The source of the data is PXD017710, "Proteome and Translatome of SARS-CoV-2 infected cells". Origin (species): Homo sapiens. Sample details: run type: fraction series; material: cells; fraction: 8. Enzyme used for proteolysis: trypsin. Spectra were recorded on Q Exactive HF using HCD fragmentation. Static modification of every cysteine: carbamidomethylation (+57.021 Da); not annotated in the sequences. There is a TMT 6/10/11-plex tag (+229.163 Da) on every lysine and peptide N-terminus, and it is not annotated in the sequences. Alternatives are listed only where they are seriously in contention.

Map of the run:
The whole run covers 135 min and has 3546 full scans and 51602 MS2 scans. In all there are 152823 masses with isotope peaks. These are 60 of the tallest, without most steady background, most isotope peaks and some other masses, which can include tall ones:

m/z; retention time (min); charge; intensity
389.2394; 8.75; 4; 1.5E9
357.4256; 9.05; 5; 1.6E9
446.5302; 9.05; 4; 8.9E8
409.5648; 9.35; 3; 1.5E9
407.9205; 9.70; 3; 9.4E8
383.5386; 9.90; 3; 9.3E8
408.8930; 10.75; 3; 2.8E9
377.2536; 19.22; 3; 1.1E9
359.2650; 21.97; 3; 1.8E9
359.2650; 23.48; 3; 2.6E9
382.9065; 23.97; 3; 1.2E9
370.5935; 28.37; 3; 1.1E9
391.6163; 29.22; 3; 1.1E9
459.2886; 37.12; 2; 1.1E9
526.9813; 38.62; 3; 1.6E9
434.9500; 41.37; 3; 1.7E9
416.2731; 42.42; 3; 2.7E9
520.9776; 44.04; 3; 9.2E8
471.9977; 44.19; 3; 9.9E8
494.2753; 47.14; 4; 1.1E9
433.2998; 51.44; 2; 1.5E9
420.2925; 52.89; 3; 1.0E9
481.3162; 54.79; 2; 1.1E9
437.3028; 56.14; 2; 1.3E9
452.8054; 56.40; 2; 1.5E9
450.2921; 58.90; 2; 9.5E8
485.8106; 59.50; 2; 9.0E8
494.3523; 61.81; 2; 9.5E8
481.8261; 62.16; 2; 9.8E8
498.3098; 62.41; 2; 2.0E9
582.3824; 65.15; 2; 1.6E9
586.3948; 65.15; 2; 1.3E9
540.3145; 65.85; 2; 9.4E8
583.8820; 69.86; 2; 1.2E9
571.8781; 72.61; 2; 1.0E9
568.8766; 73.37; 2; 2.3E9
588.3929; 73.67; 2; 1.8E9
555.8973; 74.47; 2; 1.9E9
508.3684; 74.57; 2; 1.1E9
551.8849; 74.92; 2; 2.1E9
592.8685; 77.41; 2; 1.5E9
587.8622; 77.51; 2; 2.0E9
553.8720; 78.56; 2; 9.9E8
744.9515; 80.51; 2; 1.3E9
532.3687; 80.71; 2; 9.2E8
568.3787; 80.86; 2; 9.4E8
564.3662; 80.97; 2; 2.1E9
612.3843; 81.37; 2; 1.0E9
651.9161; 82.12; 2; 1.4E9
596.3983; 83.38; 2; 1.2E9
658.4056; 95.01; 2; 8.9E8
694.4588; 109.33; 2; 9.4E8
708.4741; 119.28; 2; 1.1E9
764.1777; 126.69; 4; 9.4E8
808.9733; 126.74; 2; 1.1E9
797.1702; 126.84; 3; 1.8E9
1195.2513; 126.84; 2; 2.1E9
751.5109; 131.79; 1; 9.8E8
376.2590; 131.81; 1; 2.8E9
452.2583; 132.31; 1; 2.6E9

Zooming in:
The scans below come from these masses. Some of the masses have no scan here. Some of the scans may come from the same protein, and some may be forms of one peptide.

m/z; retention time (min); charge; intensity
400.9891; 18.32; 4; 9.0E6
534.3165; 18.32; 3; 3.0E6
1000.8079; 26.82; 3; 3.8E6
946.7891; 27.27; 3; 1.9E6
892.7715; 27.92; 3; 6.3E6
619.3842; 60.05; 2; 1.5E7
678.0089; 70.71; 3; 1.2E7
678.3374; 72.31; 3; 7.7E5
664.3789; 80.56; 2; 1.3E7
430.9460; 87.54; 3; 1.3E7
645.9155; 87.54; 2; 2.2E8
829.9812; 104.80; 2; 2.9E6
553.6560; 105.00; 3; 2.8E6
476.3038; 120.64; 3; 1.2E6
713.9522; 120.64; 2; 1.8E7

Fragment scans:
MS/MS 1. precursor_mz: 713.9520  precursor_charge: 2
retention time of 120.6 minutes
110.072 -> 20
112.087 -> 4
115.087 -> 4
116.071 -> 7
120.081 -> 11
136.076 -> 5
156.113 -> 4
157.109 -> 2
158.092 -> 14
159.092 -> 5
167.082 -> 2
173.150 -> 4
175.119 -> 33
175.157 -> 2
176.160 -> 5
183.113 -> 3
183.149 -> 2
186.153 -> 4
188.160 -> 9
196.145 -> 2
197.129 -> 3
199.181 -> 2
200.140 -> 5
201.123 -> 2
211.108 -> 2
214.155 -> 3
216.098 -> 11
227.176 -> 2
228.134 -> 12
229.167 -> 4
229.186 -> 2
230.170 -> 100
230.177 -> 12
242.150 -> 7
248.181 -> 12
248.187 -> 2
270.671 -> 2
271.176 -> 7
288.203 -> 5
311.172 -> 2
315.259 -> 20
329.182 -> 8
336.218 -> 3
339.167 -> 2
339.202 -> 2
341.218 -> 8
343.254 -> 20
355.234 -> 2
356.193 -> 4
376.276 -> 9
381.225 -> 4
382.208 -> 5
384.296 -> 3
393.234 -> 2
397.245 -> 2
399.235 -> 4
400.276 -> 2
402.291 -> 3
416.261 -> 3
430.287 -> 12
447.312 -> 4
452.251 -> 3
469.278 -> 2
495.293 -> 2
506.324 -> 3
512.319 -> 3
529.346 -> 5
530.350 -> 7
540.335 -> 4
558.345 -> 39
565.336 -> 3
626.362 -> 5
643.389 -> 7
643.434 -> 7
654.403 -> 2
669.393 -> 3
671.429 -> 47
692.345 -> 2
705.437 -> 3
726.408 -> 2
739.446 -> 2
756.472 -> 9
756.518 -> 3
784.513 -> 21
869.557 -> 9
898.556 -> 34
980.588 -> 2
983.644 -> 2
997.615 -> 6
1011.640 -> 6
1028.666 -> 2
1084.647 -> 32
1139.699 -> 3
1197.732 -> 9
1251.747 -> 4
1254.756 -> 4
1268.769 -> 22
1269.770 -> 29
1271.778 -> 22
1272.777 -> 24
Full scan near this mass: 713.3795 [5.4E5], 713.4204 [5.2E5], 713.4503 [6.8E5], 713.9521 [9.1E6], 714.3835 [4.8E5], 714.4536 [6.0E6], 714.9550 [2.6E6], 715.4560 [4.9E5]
Match: LSQLLNLQLR, firm
From: Sortilin-related receptor (SORL1, Q92673)
Fragment annotation:
y1 +R: 175.119
y2 +L: 288.203
y3 +Q: 416.261
y4 +L: 529.346
y5 +N: 643.389
y6 +L: 756.472
y7 +L: 869.557
y8 +Q: 997.615
y9 +S: 1084.647
b1 +L: 343.254
b2 +S: 430.287
b3 +Q: 558.345
b4 +L: 671.429
b5 +L: 784.513
b6 +N: 898.556
b7 +L: 1011.640
b8 +Q: 1139.699
y1-H2O: 157.109
y1-NH3: 158.092
y2-NH3: 271.176
y3-NH3: 399.235
y4-NH3: 512.319
y5-NH3: 626.362
y6-NH3: 739.446
y8-NH3: 980.588
b3-H2O: 540.335
b4-NH3: 654.403
a1: 315.259
a2: 402.291
a3: 530.350
a4: 643.434
a5: 756.518
a7: 983.644
precursor-NH3²⁺: 705.437
int LL-CO: 199.181
int LN-CO: 200.140
int QL-CO: 214.155
int SQ: 216.098
int LL: 227.176
int LN: 228.134
int QL: 242.150
int SQL-H2O: 311.172
int SQL: 329.182
int LLN: 341.218
int QLL: 355.234
int NLQ: 356.193
int QLLN: 469.278
imm(R-NH3): 112.087
cleaved tag: 230.170

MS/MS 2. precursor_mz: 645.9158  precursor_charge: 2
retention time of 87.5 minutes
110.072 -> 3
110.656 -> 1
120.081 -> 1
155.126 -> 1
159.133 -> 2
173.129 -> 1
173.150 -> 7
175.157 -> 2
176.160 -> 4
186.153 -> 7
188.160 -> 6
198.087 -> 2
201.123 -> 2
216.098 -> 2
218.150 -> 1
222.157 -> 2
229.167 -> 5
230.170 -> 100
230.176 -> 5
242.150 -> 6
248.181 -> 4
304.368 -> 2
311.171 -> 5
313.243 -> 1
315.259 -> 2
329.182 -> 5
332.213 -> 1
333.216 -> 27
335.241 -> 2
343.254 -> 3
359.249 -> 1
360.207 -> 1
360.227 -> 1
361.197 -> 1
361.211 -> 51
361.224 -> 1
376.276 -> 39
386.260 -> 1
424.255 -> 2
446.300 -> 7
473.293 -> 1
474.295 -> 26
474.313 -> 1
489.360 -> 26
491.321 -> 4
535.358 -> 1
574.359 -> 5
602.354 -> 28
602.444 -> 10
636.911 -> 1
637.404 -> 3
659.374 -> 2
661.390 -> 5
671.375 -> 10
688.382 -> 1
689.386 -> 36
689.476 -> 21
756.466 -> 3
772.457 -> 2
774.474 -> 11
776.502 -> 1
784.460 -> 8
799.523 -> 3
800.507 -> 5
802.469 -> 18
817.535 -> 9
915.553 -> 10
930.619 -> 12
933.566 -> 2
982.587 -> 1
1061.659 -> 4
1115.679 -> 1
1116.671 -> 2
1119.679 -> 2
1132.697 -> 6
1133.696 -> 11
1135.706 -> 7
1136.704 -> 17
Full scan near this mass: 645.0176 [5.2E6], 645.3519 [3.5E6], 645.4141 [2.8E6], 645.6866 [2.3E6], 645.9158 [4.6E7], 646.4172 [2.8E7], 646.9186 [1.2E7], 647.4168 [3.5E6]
Match: MLQSLLK, good
From: Unconventional myosin-VI (MYO6, Q9UM54) (or a close relative)
Fragment annotation:
y1 +K: 376.276
y2 +L: 489.360
y3 +L: 602.444
y4 +S: 689.476
y5 +Q: 817.535
y6 +L: 930.619
b1 +M: 361.211
b2 +L: 474.295
b3 +Q: 602.354
b4 +S: 689.386
b5 +L: 802.469
b6 +L: 915.553
y1-NH3: 359.249
y5-H2O: 799.523
y5-NH3: 800.507
b4-H2O: 671.375
b5-H2O: 784.460
a1: 333.216
a2: 446.300
a3: 574.359
a4: 661.390
a5: 774.474
precursor-H2O²⁺: 636.911
precursor-NH3²⁺: 637.404
int SL-CO: 173.129
int QS-H2O: 198.087
int SL: 201.123
int QS: 216.098
int LQ: 242.150
int LQS-H2O: 311.171
int LQS: 329.182
cleaved tag: 230.170

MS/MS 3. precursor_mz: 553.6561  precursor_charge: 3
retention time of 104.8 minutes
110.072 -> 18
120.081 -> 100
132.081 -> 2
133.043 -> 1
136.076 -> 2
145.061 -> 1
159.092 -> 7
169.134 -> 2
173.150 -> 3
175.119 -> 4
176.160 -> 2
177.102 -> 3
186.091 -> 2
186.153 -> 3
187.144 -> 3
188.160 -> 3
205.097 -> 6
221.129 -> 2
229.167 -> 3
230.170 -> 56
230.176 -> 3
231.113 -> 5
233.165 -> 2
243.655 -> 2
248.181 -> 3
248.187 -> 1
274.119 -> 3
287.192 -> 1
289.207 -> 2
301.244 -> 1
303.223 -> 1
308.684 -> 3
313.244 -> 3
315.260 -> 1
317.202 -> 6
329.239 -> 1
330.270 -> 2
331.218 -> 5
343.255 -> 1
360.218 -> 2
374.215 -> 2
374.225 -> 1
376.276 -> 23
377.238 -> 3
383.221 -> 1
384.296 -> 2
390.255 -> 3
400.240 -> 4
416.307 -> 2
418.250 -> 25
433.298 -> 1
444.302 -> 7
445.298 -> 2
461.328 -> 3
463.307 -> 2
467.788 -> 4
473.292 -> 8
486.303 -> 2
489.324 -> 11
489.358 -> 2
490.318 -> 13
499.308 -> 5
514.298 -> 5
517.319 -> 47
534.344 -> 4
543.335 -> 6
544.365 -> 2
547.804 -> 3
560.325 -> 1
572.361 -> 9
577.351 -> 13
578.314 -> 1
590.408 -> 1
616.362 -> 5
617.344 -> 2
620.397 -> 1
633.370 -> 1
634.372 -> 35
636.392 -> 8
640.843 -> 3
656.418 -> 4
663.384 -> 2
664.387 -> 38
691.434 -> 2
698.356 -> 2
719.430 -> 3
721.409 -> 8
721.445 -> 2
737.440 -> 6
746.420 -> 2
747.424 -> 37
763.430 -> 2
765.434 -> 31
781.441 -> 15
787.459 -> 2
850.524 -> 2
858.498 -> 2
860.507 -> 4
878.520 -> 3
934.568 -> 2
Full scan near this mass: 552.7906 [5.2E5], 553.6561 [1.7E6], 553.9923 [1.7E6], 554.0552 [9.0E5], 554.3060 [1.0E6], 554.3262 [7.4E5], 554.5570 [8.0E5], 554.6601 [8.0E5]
Match: STVFTIFGSNK, firm
From: Sortilin-related receptor (SORL1, Q92673)
Fragment annotation:
y1 +K: 376.276
y2 +N: 490.318
y3 +S: 577.351
y4 +G: 634.372
y5 +F: 781.441
b1 +S: 317.202
b2 +T: 418.250
b3 +V: 517.319
b4 +F: 664.387
b5 +T: 765.434
b6 +I: 878.520
y2-NH3: 473.292
y3-NH3: 560.325
y4-H2O: 616.362
y4-NH3: 617.344
y4-H2O²⁺: 308.684
y5-H2O: 763.430
b2-H2O: 400.240
b3-H2O: 499.308
b5-H2O: 747.424
b6-H2O: 860.507
a1: 289.207
a2: 390.255
a3: 489.324
a4: 636.392
a5: 737.440
a6: 850.524
int GS: 145.061
int FG-CO: 177.102
int FG: 205.097
imm(F): 120.081
cleaved tag: 230.170

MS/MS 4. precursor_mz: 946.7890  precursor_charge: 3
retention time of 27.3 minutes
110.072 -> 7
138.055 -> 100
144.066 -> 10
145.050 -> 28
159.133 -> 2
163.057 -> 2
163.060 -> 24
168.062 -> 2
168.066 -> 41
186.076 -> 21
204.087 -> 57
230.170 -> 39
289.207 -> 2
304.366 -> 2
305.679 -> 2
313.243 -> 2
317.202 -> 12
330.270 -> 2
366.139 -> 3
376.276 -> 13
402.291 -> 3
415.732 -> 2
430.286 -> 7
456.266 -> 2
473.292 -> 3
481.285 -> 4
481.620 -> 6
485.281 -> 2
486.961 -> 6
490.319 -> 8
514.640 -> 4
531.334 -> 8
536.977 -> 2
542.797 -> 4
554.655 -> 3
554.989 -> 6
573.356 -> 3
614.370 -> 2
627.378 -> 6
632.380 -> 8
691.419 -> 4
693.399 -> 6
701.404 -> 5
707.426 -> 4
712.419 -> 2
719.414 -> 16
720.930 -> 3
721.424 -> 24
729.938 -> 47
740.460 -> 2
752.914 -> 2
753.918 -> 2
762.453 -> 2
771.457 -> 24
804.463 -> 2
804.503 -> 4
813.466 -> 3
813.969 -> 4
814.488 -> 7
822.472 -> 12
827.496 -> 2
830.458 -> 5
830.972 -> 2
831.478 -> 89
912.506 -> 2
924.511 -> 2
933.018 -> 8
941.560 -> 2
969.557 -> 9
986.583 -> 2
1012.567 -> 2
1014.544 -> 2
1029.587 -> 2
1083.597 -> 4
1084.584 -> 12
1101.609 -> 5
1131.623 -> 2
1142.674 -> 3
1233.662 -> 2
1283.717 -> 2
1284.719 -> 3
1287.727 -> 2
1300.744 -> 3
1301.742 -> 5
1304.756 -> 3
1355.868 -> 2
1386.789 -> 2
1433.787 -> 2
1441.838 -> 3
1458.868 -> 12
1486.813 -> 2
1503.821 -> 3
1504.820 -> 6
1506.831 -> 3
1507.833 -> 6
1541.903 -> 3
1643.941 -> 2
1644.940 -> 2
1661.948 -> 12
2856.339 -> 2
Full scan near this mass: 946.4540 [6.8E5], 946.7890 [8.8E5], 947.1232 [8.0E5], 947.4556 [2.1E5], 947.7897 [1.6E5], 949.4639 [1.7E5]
Match: SLTTSLHN(+1378.48)K with an M+1 precursor, good
From: Sortilin-related receptor (SORL1, Q92673)
Fragment annotation:
y1 +K: 376.276
y2 +N: 490.319
y3 +H: 627.378
y4 +L: 740.460
y5 +S: 827.496
y7 +TT: 1029.587
y8 +L: 1142.674
b1 +S: 317.202
b2 +L: 430.286
b3 +T: 531.334
b4 +T: 632.380
b5 +S: 719.414
b7 +LH: 969.557
b7²⁺: 485.281
b8 +N: 1083.597
y2-NH3: 473.292
y3-NH3²⁺: 305.679
y6-NH3²⁺: 456.266
y7-NH3: 1012.567
b4-H2O: 614.370
b5-H2O: 701.404
b6-H2O: 814.488
a1: 289.207
a2: 402.291
a5: 691.419
a7: 941.560
oxonium HexNAc fragment: 138.055
oxonium HexNAc fragment: 144.066
oxonium HexNAc-2H2O: 168.066
oxonium HexNAc-H2O: 186.076
oxonium HexNAc: 204.087
oxonium HexHexNAc: 366.139
Y0³⁺: 486.961
Y1³⁺: 554.655
Y0²⁺: 729.938
Y1²⁺: 831.478
Y2²⁺: 933.018
Y0: 1458.868
Y1: 1661.948
imm(H): 110.072
cleaved tag: 230.170
Y1³⁺+i: 554.989

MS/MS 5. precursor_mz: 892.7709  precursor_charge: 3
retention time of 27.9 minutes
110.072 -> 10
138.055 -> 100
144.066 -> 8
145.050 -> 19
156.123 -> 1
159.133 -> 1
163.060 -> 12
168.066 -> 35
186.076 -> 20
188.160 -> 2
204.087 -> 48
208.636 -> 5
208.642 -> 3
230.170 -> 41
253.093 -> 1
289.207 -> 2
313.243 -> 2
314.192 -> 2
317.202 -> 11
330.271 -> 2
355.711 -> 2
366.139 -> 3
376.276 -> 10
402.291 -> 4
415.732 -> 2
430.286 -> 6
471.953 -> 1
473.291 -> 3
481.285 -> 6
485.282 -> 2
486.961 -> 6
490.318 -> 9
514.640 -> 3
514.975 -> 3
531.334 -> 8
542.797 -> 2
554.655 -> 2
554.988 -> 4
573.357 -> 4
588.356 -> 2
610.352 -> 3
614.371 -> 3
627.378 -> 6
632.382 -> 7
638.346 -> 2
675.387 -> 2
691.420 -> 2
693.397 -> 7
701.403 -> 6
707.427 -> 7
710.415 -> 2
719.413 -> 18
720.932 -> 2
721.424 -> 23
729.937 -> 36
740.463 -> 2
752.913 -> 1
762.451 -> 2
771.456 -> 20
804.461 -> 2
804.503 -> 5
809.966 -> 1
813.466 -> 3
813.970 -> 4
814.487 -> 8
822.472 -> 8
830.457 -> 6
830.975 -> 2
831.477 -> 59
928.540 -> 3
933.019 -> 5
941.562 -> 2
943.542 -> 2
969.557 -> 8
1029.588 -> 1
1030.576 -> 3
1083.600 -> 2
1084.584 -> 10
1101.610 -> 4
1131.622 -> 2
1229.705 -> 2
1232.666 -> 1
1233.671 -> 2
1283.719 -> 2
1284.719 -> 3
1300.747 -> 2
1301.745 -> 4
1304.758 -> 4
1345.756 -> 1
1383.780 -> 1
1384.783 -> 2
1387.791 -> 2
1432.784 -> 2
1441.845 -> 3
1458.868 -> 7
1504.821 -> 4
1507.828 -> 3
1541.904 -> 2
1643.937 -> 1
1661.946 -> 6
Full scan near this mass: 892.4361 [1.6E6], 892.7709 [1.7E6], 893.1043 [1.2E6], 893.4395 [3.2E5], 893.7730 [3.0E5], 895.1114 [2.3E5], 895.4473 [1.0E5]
Match: SLTTSLHN(+1216.42)K with an M+1 precursor, good
From: Sortilin-related receptor (SORL1, Q92673)
Fragment annotation:
y1 +K: 376.276
y2 +N: 490.318
y3 +H: 627.378
y3²⁺: 314.192
y4 +L: 740.463
y6 +TS: 928.540
y7 +T: 1029.588
b1 +S: 317.202
b2 +L: 430.286
b3 +T: 531.334
b4 +T: 632.382
b5 +S: 719.413
b7 +LH: 969.557
b7²⁺: 485.282
b8 +N: 1083.600
y2-NH3: 473.291
y3-NH3: 610.352
b4-H2O: 614.371
b5-H2O: 701.403
b6-H2O: 814.487
a1: 289.207
a2: 402.291
a5: 691.420
a7: 941.562
oxonium HexNAc fragment: 138.055
oxonium HexNAc fragment: 144.066
oxonium HexNAc-2H2O: 168.066
oxonium HexNAc-H2O: 186.076
oxonium HexNAc: 204.087
oxonium HexHexNAc: 366.139
Y0³⁺: 486.961
Y1³⁺: 554.655
Y0²⁺: 729.937
Y1²⁺: 831.477
Y2²⁺: 933.019
Y0: 1458.868
Y1: 1661.946
imm(H): 110.072
cleaved tag: 230.170
Y1³⁺+i: 554.988

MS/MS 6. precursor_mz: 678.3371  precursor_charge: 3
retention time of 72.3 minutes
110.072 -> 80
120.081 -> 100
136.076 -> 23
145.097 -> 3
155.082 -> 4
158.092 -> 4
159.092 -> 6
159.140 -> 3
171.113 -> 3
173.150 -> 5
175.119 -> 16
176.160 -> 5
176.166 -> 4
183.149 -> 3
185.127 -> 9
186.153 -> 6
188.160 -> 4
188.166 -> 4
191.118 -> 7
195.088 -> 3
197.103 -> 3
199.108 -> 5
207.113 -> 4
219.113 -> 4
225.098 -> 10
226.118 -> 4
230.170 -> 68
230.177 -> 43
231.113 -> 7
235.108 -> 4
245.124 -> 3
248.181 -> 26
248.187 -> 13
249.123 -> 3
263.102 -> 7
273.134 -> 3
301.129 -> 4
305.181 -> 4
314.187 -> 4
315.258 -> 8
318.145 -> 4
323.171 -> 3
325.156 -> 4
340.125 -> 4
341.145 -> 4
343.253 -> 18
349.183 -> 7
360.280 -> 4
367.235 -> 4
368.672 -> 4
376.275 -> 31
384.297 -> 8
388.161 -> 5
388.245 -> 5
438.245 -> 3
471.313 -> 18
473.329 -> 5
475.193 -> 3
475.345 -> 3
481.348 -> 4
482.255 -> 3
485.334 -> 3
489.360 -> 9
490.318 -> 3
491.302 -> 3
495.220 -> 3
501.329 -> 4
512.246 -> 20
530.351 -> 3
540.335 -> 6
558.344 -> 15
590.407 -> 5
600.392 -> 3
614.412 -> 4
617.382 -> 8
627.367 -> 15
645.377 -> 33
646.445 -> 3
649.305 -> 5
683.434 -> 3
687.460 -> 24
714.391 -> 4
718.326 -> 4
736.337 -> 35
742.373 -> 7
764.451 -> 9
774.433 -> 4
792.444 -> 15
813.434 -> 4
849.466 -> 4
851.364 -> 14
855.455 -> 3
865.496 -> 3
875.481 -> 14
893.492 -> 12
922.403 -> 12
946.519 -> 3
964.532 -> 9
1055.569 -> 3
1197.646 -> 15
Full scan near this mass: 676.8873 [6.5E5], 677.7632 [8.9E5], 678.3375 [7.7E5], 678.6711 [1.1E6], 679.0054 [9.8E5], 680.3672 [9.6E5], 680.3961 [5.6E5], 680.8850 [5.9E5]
Match: LQSSFTAFAN(+0.98)SHYSSR, firm
From: Sortilin-related receptor (SORL1, Q92673)
Fragment annotation:
y1 +R: 175.119
y3 +SS: 349.183
y4 +Y: 512.246
y5 +H: 649.305
y5²⁺: 325.156
y6 +S: 736.337
y6²⁺: 368.672
y7 +N(+0.98): 851.364
y8 +A: 922.403
b1 +L: 343.253
b2 +Q: 471.313
b3 +S: 558.344
b4 +S: 645.377
b5 +F: 792.444
b6 +T: 893.492
b7 +A: 964.532
y1-NH3: 158.092
y2-NH3: 245.124
y4-NH3: 495.220
y6-H2O: 718.326
b3-H2O: 540.335
b4-H2O: 627.367
b5-H2O: 774.433
b6-H2O: 875.481
b7-H2O: 946.519
a1: 315.258
a3: 530.351
a4: 617.382
a5: 764.451
a6: 865.496
int AF-CO: 191.118
int SH-CO: 197.103
int SF-CO: 207.113
int AF: 219.113
int SH: 225.098
int FT-H2O: 231.113
int SF: 235.108
int FT: 249.123
int HY-CO: 273.134
int HY: 301.129
int N(+0.98)SH: 340.125
int SHY: 388.161
int SHYS: 475.193
imm(H): 110.072
imm(F): 120.081
imm(Y): 136.076
cleaved tag: 230.170

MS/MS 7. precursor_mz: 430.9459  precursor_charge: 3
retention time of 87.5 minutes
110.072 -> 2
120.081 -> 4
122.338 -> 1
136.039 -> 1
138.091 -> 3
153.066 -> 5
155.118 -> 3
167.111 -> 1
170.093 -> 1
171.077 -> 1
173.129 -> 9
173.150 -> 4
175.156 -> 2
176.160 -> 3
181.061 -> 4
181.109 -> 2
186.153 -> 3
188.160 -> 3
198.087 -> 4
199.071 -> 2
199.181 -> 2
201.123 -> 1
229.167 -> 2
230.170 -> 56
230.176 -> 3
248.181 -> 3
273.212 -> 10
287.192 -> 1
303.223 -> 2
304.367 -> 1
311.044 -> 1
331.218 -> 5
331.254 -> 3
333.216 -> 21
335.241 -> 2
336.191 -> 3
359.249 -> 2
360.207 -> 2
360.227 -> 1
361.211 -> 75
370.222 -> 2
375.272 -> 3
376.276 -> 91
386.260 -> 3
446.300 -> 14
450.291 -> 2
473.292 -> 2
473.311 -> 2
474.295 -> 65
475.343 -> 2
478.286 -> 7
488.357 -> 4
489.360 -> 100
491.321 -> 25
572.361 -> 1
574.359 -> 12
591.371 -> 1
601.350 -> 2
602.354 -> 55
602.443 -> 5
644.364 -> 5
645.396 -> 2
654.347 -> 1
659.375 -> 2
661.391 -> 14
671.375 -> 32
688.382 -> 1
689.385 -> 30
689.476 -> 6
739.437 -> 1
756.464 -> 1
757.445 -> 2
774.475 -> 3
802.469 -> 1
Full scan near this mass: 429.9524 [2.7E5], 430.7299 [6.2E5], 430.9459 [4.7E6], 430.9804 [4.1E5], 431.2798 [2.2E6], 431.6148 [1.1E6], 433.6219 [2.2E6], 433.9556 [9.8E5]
The same neutral mass as scan 2, in a different charge state and at about the same time. Recurring here: that scan's b2, b3, b4, b5, y1, y2, y3 and y4.
Match: MLQSLLK, good
From: Unconventional myosin-VI (MYO6, Q9UM54) (or a close relative)
Fragment annotation:
y1 +K: 376.276
y2 +L: 489.360
y3 +L: 602.443
y4 +S: 689.476
b1 +M: 361.211
b2 +L: 474.295
b3 +Q: 602.354
b4 +S: 689.385
b5 +L: 802.469
y1-NH3: 359.249
b4-H2O: 671.375
a1: 333.216
a2: 446.300
a3: 574.359
a4: 661.391
a5: 774.475
int SL-CO: 173.129
int SL: 201.123
cleaved tag: 230.170

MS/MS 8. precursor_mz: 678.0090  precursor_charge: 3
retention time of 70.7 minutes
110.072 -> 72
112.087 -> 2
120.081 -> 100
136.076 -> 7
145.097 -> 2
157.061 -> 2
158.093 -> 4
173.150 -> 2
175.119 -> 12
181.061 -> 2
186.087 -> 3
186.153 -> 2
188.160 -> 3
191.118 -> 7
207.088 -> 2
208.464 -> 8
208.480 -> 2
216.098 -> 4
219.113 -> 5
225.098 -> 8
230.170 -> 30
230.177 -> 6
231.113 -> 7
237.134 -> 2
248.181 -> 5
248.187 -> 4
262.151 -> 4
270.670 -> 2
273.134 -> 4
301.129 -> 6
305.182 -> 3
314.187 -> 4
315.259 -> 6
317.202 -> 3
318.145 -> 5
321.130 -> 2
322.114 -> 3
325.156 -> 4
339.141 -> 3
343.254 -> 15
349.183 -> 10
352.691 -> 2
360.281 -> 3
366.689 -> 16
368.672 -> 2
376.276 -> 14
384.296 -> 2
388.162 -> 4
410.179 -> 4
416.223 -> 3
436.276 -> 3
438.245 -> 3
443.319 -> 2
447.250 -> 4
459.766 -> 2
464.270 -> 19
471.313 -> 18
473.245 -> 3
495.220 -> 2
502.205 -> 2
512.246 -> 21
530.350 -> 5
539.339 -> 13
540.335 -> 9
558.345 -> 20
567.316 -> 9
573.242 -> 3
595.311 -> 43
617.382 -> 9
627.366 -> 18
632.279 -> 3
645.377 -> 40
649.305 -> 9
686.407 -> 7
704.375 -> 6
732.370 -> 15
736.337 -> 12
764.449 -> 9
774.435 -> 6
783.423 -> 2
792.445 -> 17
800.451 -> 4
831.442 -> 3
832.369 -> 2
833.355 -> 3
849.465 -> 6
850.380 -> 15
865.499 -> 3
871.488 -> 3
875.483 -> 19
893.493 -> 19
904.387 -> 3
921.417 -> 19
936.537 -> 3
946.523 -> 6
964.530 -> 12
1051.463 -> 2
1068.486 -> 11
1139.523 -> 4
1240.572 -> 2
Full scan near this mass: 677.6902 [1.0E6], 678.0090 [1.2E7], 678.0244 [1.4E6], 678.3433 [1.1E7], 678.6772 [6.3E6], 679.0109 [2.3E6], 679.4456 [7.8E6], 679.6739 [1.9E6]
Against scan 6, the neutral mass is about 0.98 Da lighter. The peaks in common include that scan's b7, y1, y3, y4, y5, y5²⁺, y6 and y6²⁺. Moved by the same mass: scan 6's y7 to 850.380, y8 to 921.417.
Match: LQSSFTAFANSHYSSR, firm
From: Sortilin-related receptor (SORL1, Q92673)
Fragment annotation:
y1 +R: 175.119
y2 +S: 262.151
y3 +S: 349.183
y4 +Y: 512.246
y5 +H: 649.305
y5²⁺: 325.156
y6 +S: 736.337
y6²⁺: 368.672
y7 +N: 850.380
y8 +A: 921.417
y9 +F: 1068.486
y10 +A: 1139.523
y11 +T: 1240.572
b1 +L: 343.254
b2 +Q: 471.313
b3 +S: 558.345
b4 +S: 645.377
b5 +F: 792.445
b6 +T: 893.493
b7 +A: 964.530
y1-NH3: 158.093
y4-NH3: 495.220
y5-NH3: 632.279
y7-H2O: 832.369
y7-NH3: 833.355
y8-NH3: 904.387
y9-NH3: 1051.463
b3-H2O: 540.335
b4-H2O: 627.366
b5-H2O: 774.435
b6-H2O: 875.483
b7-H2O: 946.523
a1: 315.259
a2: 443.319
a3: 530.350
a4: 617.382
a5: 764.449
a6: 865.499
a7: 936.537
int AN: 186.087
int AF-CO: 191.118
int SH-H2O: 207.088
int QS: 216.098
int AF: 219.113
int SH: 225.098
int HY-CO: 273.134
int HY: 301.129
int NSH-H2O: 321.130
int NSH: 339.141
int SHY: 388.162
int ANSH: 410.179
int NSHY: 502.205
imm(H): 110.072
imm(R-NH3): 112.087
imm(F): 120.081
imm(Y): 136.076
cleaved tag: 230.170

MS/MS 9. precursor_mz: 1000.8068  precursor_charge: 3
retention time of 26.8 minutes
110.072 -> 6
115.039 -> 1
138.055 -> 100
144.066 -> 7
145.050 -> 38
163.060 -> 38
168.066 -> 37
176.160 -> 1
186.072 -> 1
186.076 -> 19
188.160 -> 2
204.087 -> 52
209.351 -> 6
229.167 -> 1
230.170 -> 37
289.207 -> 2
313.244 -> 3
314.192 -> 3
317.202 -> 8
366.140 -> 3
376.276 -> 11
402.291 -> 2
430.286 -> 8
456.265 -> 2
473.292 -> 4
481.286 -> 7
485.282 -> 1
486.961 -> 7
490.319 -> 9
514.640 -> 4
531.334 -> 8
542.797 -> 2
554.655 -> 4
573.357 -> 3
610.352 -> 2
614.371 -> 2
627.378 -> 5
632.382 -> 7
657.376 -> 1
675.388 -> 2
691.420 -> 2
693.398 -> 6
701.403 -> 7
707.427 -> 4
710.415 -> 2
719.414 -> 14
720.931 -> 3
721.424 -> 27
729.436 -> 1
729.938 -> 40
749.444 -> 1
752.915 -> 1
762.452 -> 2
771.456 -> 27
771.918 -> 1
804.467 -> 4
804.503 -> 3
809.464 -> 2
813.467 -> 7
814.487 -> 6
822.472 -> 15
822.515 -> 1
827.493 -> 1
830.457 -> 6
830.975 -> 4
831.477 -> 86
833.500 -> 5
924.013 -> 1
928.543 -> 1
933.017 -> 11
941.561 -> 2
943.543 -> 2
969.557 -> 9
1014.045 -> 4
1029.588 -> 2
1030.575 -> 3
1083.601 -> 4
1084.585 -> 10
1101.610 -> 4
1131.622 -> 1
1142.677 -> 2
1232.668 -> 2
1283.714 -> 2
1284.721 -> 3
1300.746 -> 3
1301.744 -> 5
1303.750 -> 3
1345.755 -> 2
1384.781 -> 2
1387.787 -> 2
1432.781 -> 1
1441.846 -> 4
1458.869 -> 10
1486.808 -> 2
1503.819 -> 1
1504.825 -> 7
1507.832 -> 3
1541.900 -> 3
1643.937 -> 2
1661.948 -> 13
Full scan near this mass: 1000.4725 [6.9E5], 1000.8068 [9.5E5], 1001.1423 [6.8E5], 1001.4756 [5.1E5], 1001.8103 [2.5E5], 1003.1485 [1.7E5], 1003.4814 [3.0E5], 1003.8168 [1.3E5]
Match: SLTTSLHN(+1540.53)K with an M+1 precursor, good
From: Sortilin-related receptor (SORL1, Q92673)
Fragment annotation:
y1 +K: 376.276
y2 +N: 490.319
y3 +H: 627.378
y3²⁺: 314.192
y5 +SL: 827.493
y6 +T: 928.543
y7 +T: 1029.588
y8 +L: 1142.677
b1 +S: 317.202
b2 +L: 430.286
b3 +T: 531.334
b4 +T: 632.382
b5 +S: 719.414
b7 +LH: 969.557
b7²⁺: 485.282
b8 +N: 1083.601
y2-NH3: 473.292
y3-NH3: 610.352
y6-NH3²⁺: 456.265
b4-H2O: 614.371
b5-H2O: 701.403
b6-H2O: 814.487
a1: 289.207
a2: 402.291
a5: 691.420
a7: 941.561
oxonium HexNAc fragment: 138.055
oxonium HexNAc fragment: 144.066
oxonium HexNAc-2H2O: 168.066
oxonium HexNAc-H2O: 186.076
oxonium HexNAc: 204.087
oxonium HexHexNAc: 366.140
Y0³⁺: 486.961
Y1³⁺: 554.655
Y0²⁺: 729.938
Y1²⁺: 831.477
Y2²⁺: 933.017
Y3²⁺: 1014.045
Y0: 1458.869
Y1: 1661.948
imm(H): 110.072
cleaved tag: 230.170

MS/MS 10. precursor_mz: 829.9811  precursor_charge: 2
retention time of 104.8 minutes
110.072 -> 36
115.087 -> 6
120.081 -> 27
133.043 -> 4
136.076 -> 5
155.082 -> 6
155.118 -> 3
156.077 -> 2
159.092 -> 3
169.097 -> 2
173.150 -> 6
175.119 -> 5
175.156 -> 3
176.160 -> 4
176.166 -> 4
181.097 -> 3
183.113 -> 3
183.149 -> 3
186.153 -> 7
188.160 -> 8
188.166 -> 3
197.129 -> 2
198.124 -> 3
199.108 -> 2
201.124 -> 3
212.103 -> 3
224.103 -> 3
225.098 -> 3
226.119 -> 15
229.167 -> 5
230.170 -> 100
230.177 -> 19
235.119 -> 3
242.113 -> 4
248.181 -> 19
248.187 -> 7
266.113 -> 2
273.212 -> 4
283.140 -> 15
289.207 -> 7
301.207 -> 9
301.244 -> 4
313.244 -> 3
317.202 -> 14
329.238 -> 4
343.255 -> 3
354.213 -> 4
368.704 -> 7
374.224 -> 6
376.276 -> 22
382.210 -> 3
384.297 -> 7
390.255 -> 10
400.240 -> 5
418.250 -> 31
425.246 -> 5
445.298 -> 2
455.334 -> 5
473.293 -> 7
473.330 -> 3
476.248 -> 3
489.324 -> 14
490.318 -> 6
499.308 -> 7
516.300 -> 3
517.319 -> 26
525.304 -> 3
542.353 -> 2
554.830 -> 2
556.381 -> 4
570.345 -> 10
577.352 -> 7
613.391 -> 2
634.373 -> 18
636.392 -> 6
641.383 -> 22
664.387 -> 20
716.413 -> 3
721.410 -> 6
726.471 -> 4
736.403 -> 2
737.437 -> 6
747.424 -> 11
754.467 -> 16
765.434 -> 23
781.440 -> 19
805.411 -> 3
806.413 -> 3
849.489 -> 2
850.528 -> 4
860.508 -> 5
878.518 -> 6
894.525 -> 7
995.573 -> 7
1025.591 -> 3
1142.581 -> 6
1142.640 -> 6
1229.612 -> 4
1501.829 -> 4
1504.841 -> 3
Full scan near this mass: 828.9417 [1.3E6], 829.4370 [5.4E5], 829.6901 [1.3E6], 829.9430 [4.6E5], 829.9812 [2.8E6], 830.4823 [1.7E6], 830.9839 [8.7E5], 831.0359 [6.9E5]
The same neutral mass as scan 3, in a different charge state and at about the same time. The peaks in common include scan 3's b4, b5, b6, y1, y2, y3, y4 and y5.
Match: STVFTIFGSNK, firm
From: Sortilin-related receptor (SORL1, Q92673)
Fragment annotation:
y1 +K: 376.276
y2 +N: 490.318
y3 +S: 577.352
y4 +G: 634.373
y5 +F: 781.440
y6 +I: 894.525
y7 +T: 995.573
y8 +F: 1142.640
b1 +S: 317.202
b2 +T: 418.250
b3 +V: 517.319
b4 +F: 664.387
b5 +T: 765.434
b6 +I: 878.518
b7 +F: 1025.591
y2-NH3: 473.293
b2-H2O: 400.240
b3-H2O: 499.308
b5-H2O: 747.424
b6-H2O: 860.508
a1: 289.207
a2: 390.255
a3: 489.324
a4: 636.392
a5: 737.437
a6: 850.528
imm(F): 120.081
cleaved tag: 230.170

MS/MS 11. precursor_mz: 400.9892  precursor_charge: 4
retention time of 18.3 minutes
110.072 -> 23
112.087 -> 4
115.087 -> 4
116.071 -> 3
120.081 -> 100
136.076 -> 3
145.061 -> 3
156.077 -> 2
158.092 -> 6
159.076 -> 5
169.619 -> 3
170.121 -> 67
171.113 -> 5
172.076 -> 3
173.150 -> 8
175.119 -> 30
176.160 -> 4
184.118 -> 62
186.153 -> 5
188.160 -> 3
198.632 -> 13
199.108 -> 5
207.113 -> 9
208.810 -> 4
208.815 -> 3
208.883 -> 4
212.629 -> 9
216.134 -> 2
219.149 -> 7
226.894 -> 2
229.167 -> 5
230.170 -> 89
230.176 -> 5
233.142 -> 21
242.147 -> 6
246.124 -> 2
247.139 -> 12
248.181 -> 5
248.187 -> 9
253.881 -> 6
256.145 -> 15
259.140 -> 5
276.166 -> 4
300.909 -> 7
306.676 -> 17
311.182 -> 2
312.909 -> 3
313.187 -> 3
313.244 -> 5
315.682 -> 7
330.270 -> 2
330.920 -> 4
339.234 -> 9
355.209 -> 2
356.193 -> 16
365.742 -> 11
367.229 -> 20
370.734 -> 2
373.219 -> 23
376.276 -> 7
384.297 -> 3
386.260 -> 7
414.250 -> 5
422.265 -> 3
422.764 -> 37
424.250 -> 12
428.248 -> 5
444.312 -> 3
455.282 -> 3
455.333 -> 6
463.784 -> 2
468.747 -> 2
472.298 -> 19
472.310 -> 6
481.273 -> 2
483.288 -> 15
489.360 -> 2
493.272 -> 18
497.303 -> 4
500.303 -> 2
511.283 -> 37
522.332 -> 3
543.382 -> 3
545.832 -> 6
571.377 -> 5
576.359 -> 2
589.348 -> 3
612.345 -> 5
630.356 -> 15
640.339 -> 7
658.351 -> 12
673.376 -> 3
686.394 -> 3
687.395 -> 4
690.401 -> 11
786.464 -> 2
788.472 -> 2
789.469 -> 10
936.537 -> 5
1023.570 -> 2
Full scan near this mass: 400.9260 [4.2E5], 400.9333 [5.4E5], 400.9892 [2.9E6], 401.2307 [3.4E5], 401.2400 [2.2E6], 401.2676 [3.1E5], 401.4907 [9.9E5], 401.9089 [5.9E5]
Match: HGSFVNKPTR, firm
From: SHC-transforming protein 1 (SHC1, P29353)
Fragment annotation:
y1 +R: 175.119
y2 +T: 276.166
y3 +P: 373.219
y4²⁺ +K: 365.742
y5²⁺ +N: 422.764
y6²⁺ +V: 472.298
y7²⁺ +F: 545.832
y8²⁺ +S: 589.348
b1 +H: 367.229
b1²⁺: 184.118
b2 +G: 424.250
b2²⁺: 212.629
b3 +S: 511.283
b3²⁺: 256.145
b4 +F: 658.351
y1-NH3: 158.092
y2-NH3: 259.140
y3-H2O: 355.209
y3-NH3: 356.193
y5-NH3²⁺: 414.250
y6-NH3²⁺: 463.784
b3-H2O: 493.272
b3-H2O²⁺: 247.139
b4-H2O: 640.339
a1: 339.234
a3: 483.288
a4: 630.356
int GS: 145.061
int PT-CO: 171.113
int PT: 199.108
int NK-CO: 444.312
int NK: 472.310
int VNK: 571.377
imm(H): 110.072
imm(R-NH3): 112.087
imm(F): 120.081
cleaved tag: 230.170

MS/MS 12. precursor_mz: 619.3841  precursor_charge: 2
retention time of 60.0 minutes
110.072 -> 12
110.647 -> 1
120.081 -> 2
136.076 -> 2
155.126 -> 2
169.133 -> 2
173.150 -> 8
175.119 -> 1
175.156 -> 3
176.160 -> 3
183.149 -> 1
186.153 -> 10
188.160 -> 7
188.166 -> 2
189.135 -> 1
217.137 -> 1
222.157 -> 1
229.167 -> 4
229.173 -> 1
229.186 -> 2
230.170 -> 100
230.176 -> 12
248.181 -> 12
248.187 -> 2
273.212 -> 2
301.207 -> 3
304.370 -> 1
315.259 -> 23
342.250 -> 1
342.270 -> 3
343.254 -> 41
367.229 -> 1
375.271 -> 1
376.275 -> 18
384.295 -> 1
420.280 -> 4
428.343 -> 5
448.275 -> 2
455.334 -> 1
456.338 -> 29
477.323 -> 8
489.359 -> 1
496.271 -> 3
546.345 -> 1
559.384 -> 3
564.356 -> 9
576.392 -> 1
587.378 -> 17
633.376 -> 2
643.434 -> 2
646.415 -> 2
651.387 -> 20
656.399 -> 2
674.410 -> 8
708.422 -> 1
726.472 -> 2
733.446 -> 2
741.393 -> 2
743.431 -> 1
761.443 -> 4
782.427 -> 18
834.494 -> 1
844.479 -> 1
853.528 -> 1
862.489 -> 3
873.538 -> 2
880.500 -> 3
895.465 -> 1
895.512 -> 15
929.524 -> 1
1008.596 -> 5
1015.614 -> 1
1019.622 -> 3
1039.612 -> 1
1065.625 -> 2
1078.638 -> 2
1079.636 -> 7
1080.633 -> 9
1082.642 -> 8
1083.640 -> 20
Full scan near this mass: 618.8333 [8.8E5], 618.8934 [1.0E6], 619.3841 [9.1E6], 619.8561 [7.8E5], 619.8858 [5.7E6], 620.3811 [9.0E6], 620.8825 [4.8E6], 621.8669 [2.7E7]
Match: LLMSSTK, firm
From: Exosome complex component RRP46 (EXOSC5, Q9NQT4)
Fragment annotation:
y1 +K: 376.275
y2 +T: 477.323
y3 +S: 564.356
y4 +S: 651.387
y5 +M: 782.427
y6 +L: 895.512
b1 +L: 343.254
b2 +L: 456.338
b3 +M: 587.378
b4 +S: 674.410
b5 +S: 761.443
b6 +T: 862.489
y3-H2O: 546.345
y4-H2O: 633.376
b4-H2O: 656.399
b5-H2O: 743.431
b6-H2O: 844.479
a1: 315.259
a2: 428.343
a3: 559.384
a4: 646.415
a5: 733.446
a6: 834.494
cleaved tag: 230.170

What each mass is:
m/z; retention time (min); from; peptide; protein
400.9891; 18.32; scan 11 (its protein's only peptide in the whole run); HGSFVNKPTR; SHC1 (rests on one peptide)
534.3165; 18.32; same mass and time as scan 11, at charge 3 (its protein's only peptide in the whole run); HGSFVNKPTR; SHC1 (rests on one peptide)
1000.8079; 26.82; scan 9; SLTTSLHN(+1540.53)K with an M+1 precursor; SORL1
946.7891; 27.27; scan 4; SLTTSLHN(+1378.48)K with an M+1 precursor; SORL1
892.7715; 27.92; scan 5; SLTTSLHN(+1216.42)K with an M+1 precursor; SORL1
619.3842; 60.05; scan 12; LLMSSTK; EXOSC5
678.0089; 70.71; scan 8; LQSSFTAFANSHYSSR; SORL1
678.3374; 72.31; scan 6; LQSSFTAFAN(+0.98)SHYSSR; SORL1
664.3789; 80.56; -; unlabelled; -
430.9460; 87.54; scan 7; MLQSLLK; MYO6 (or a close relative)
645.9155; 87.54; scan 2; MLQSLLK; MYO6 (or a close relative)
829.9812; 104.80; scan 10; STVFTIFGSNK; SORL1
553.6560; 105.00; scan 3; STVFTIFGSNK; SORL1
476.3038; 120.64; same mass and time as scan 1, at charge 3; LSQLLNLQLR; SORL1
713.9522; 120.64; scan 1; LSQLLNLQLR; SORL1

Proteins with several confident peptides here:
- Scans 1, 3, 4, 5, 6, 8, 9 and 10: 4 peptides of Sortilin-related receptor (SORL1, Q92673). These scans cover residues 481-490, 594-604, 1887-1895 and 2165-2180 of its 2214 residues.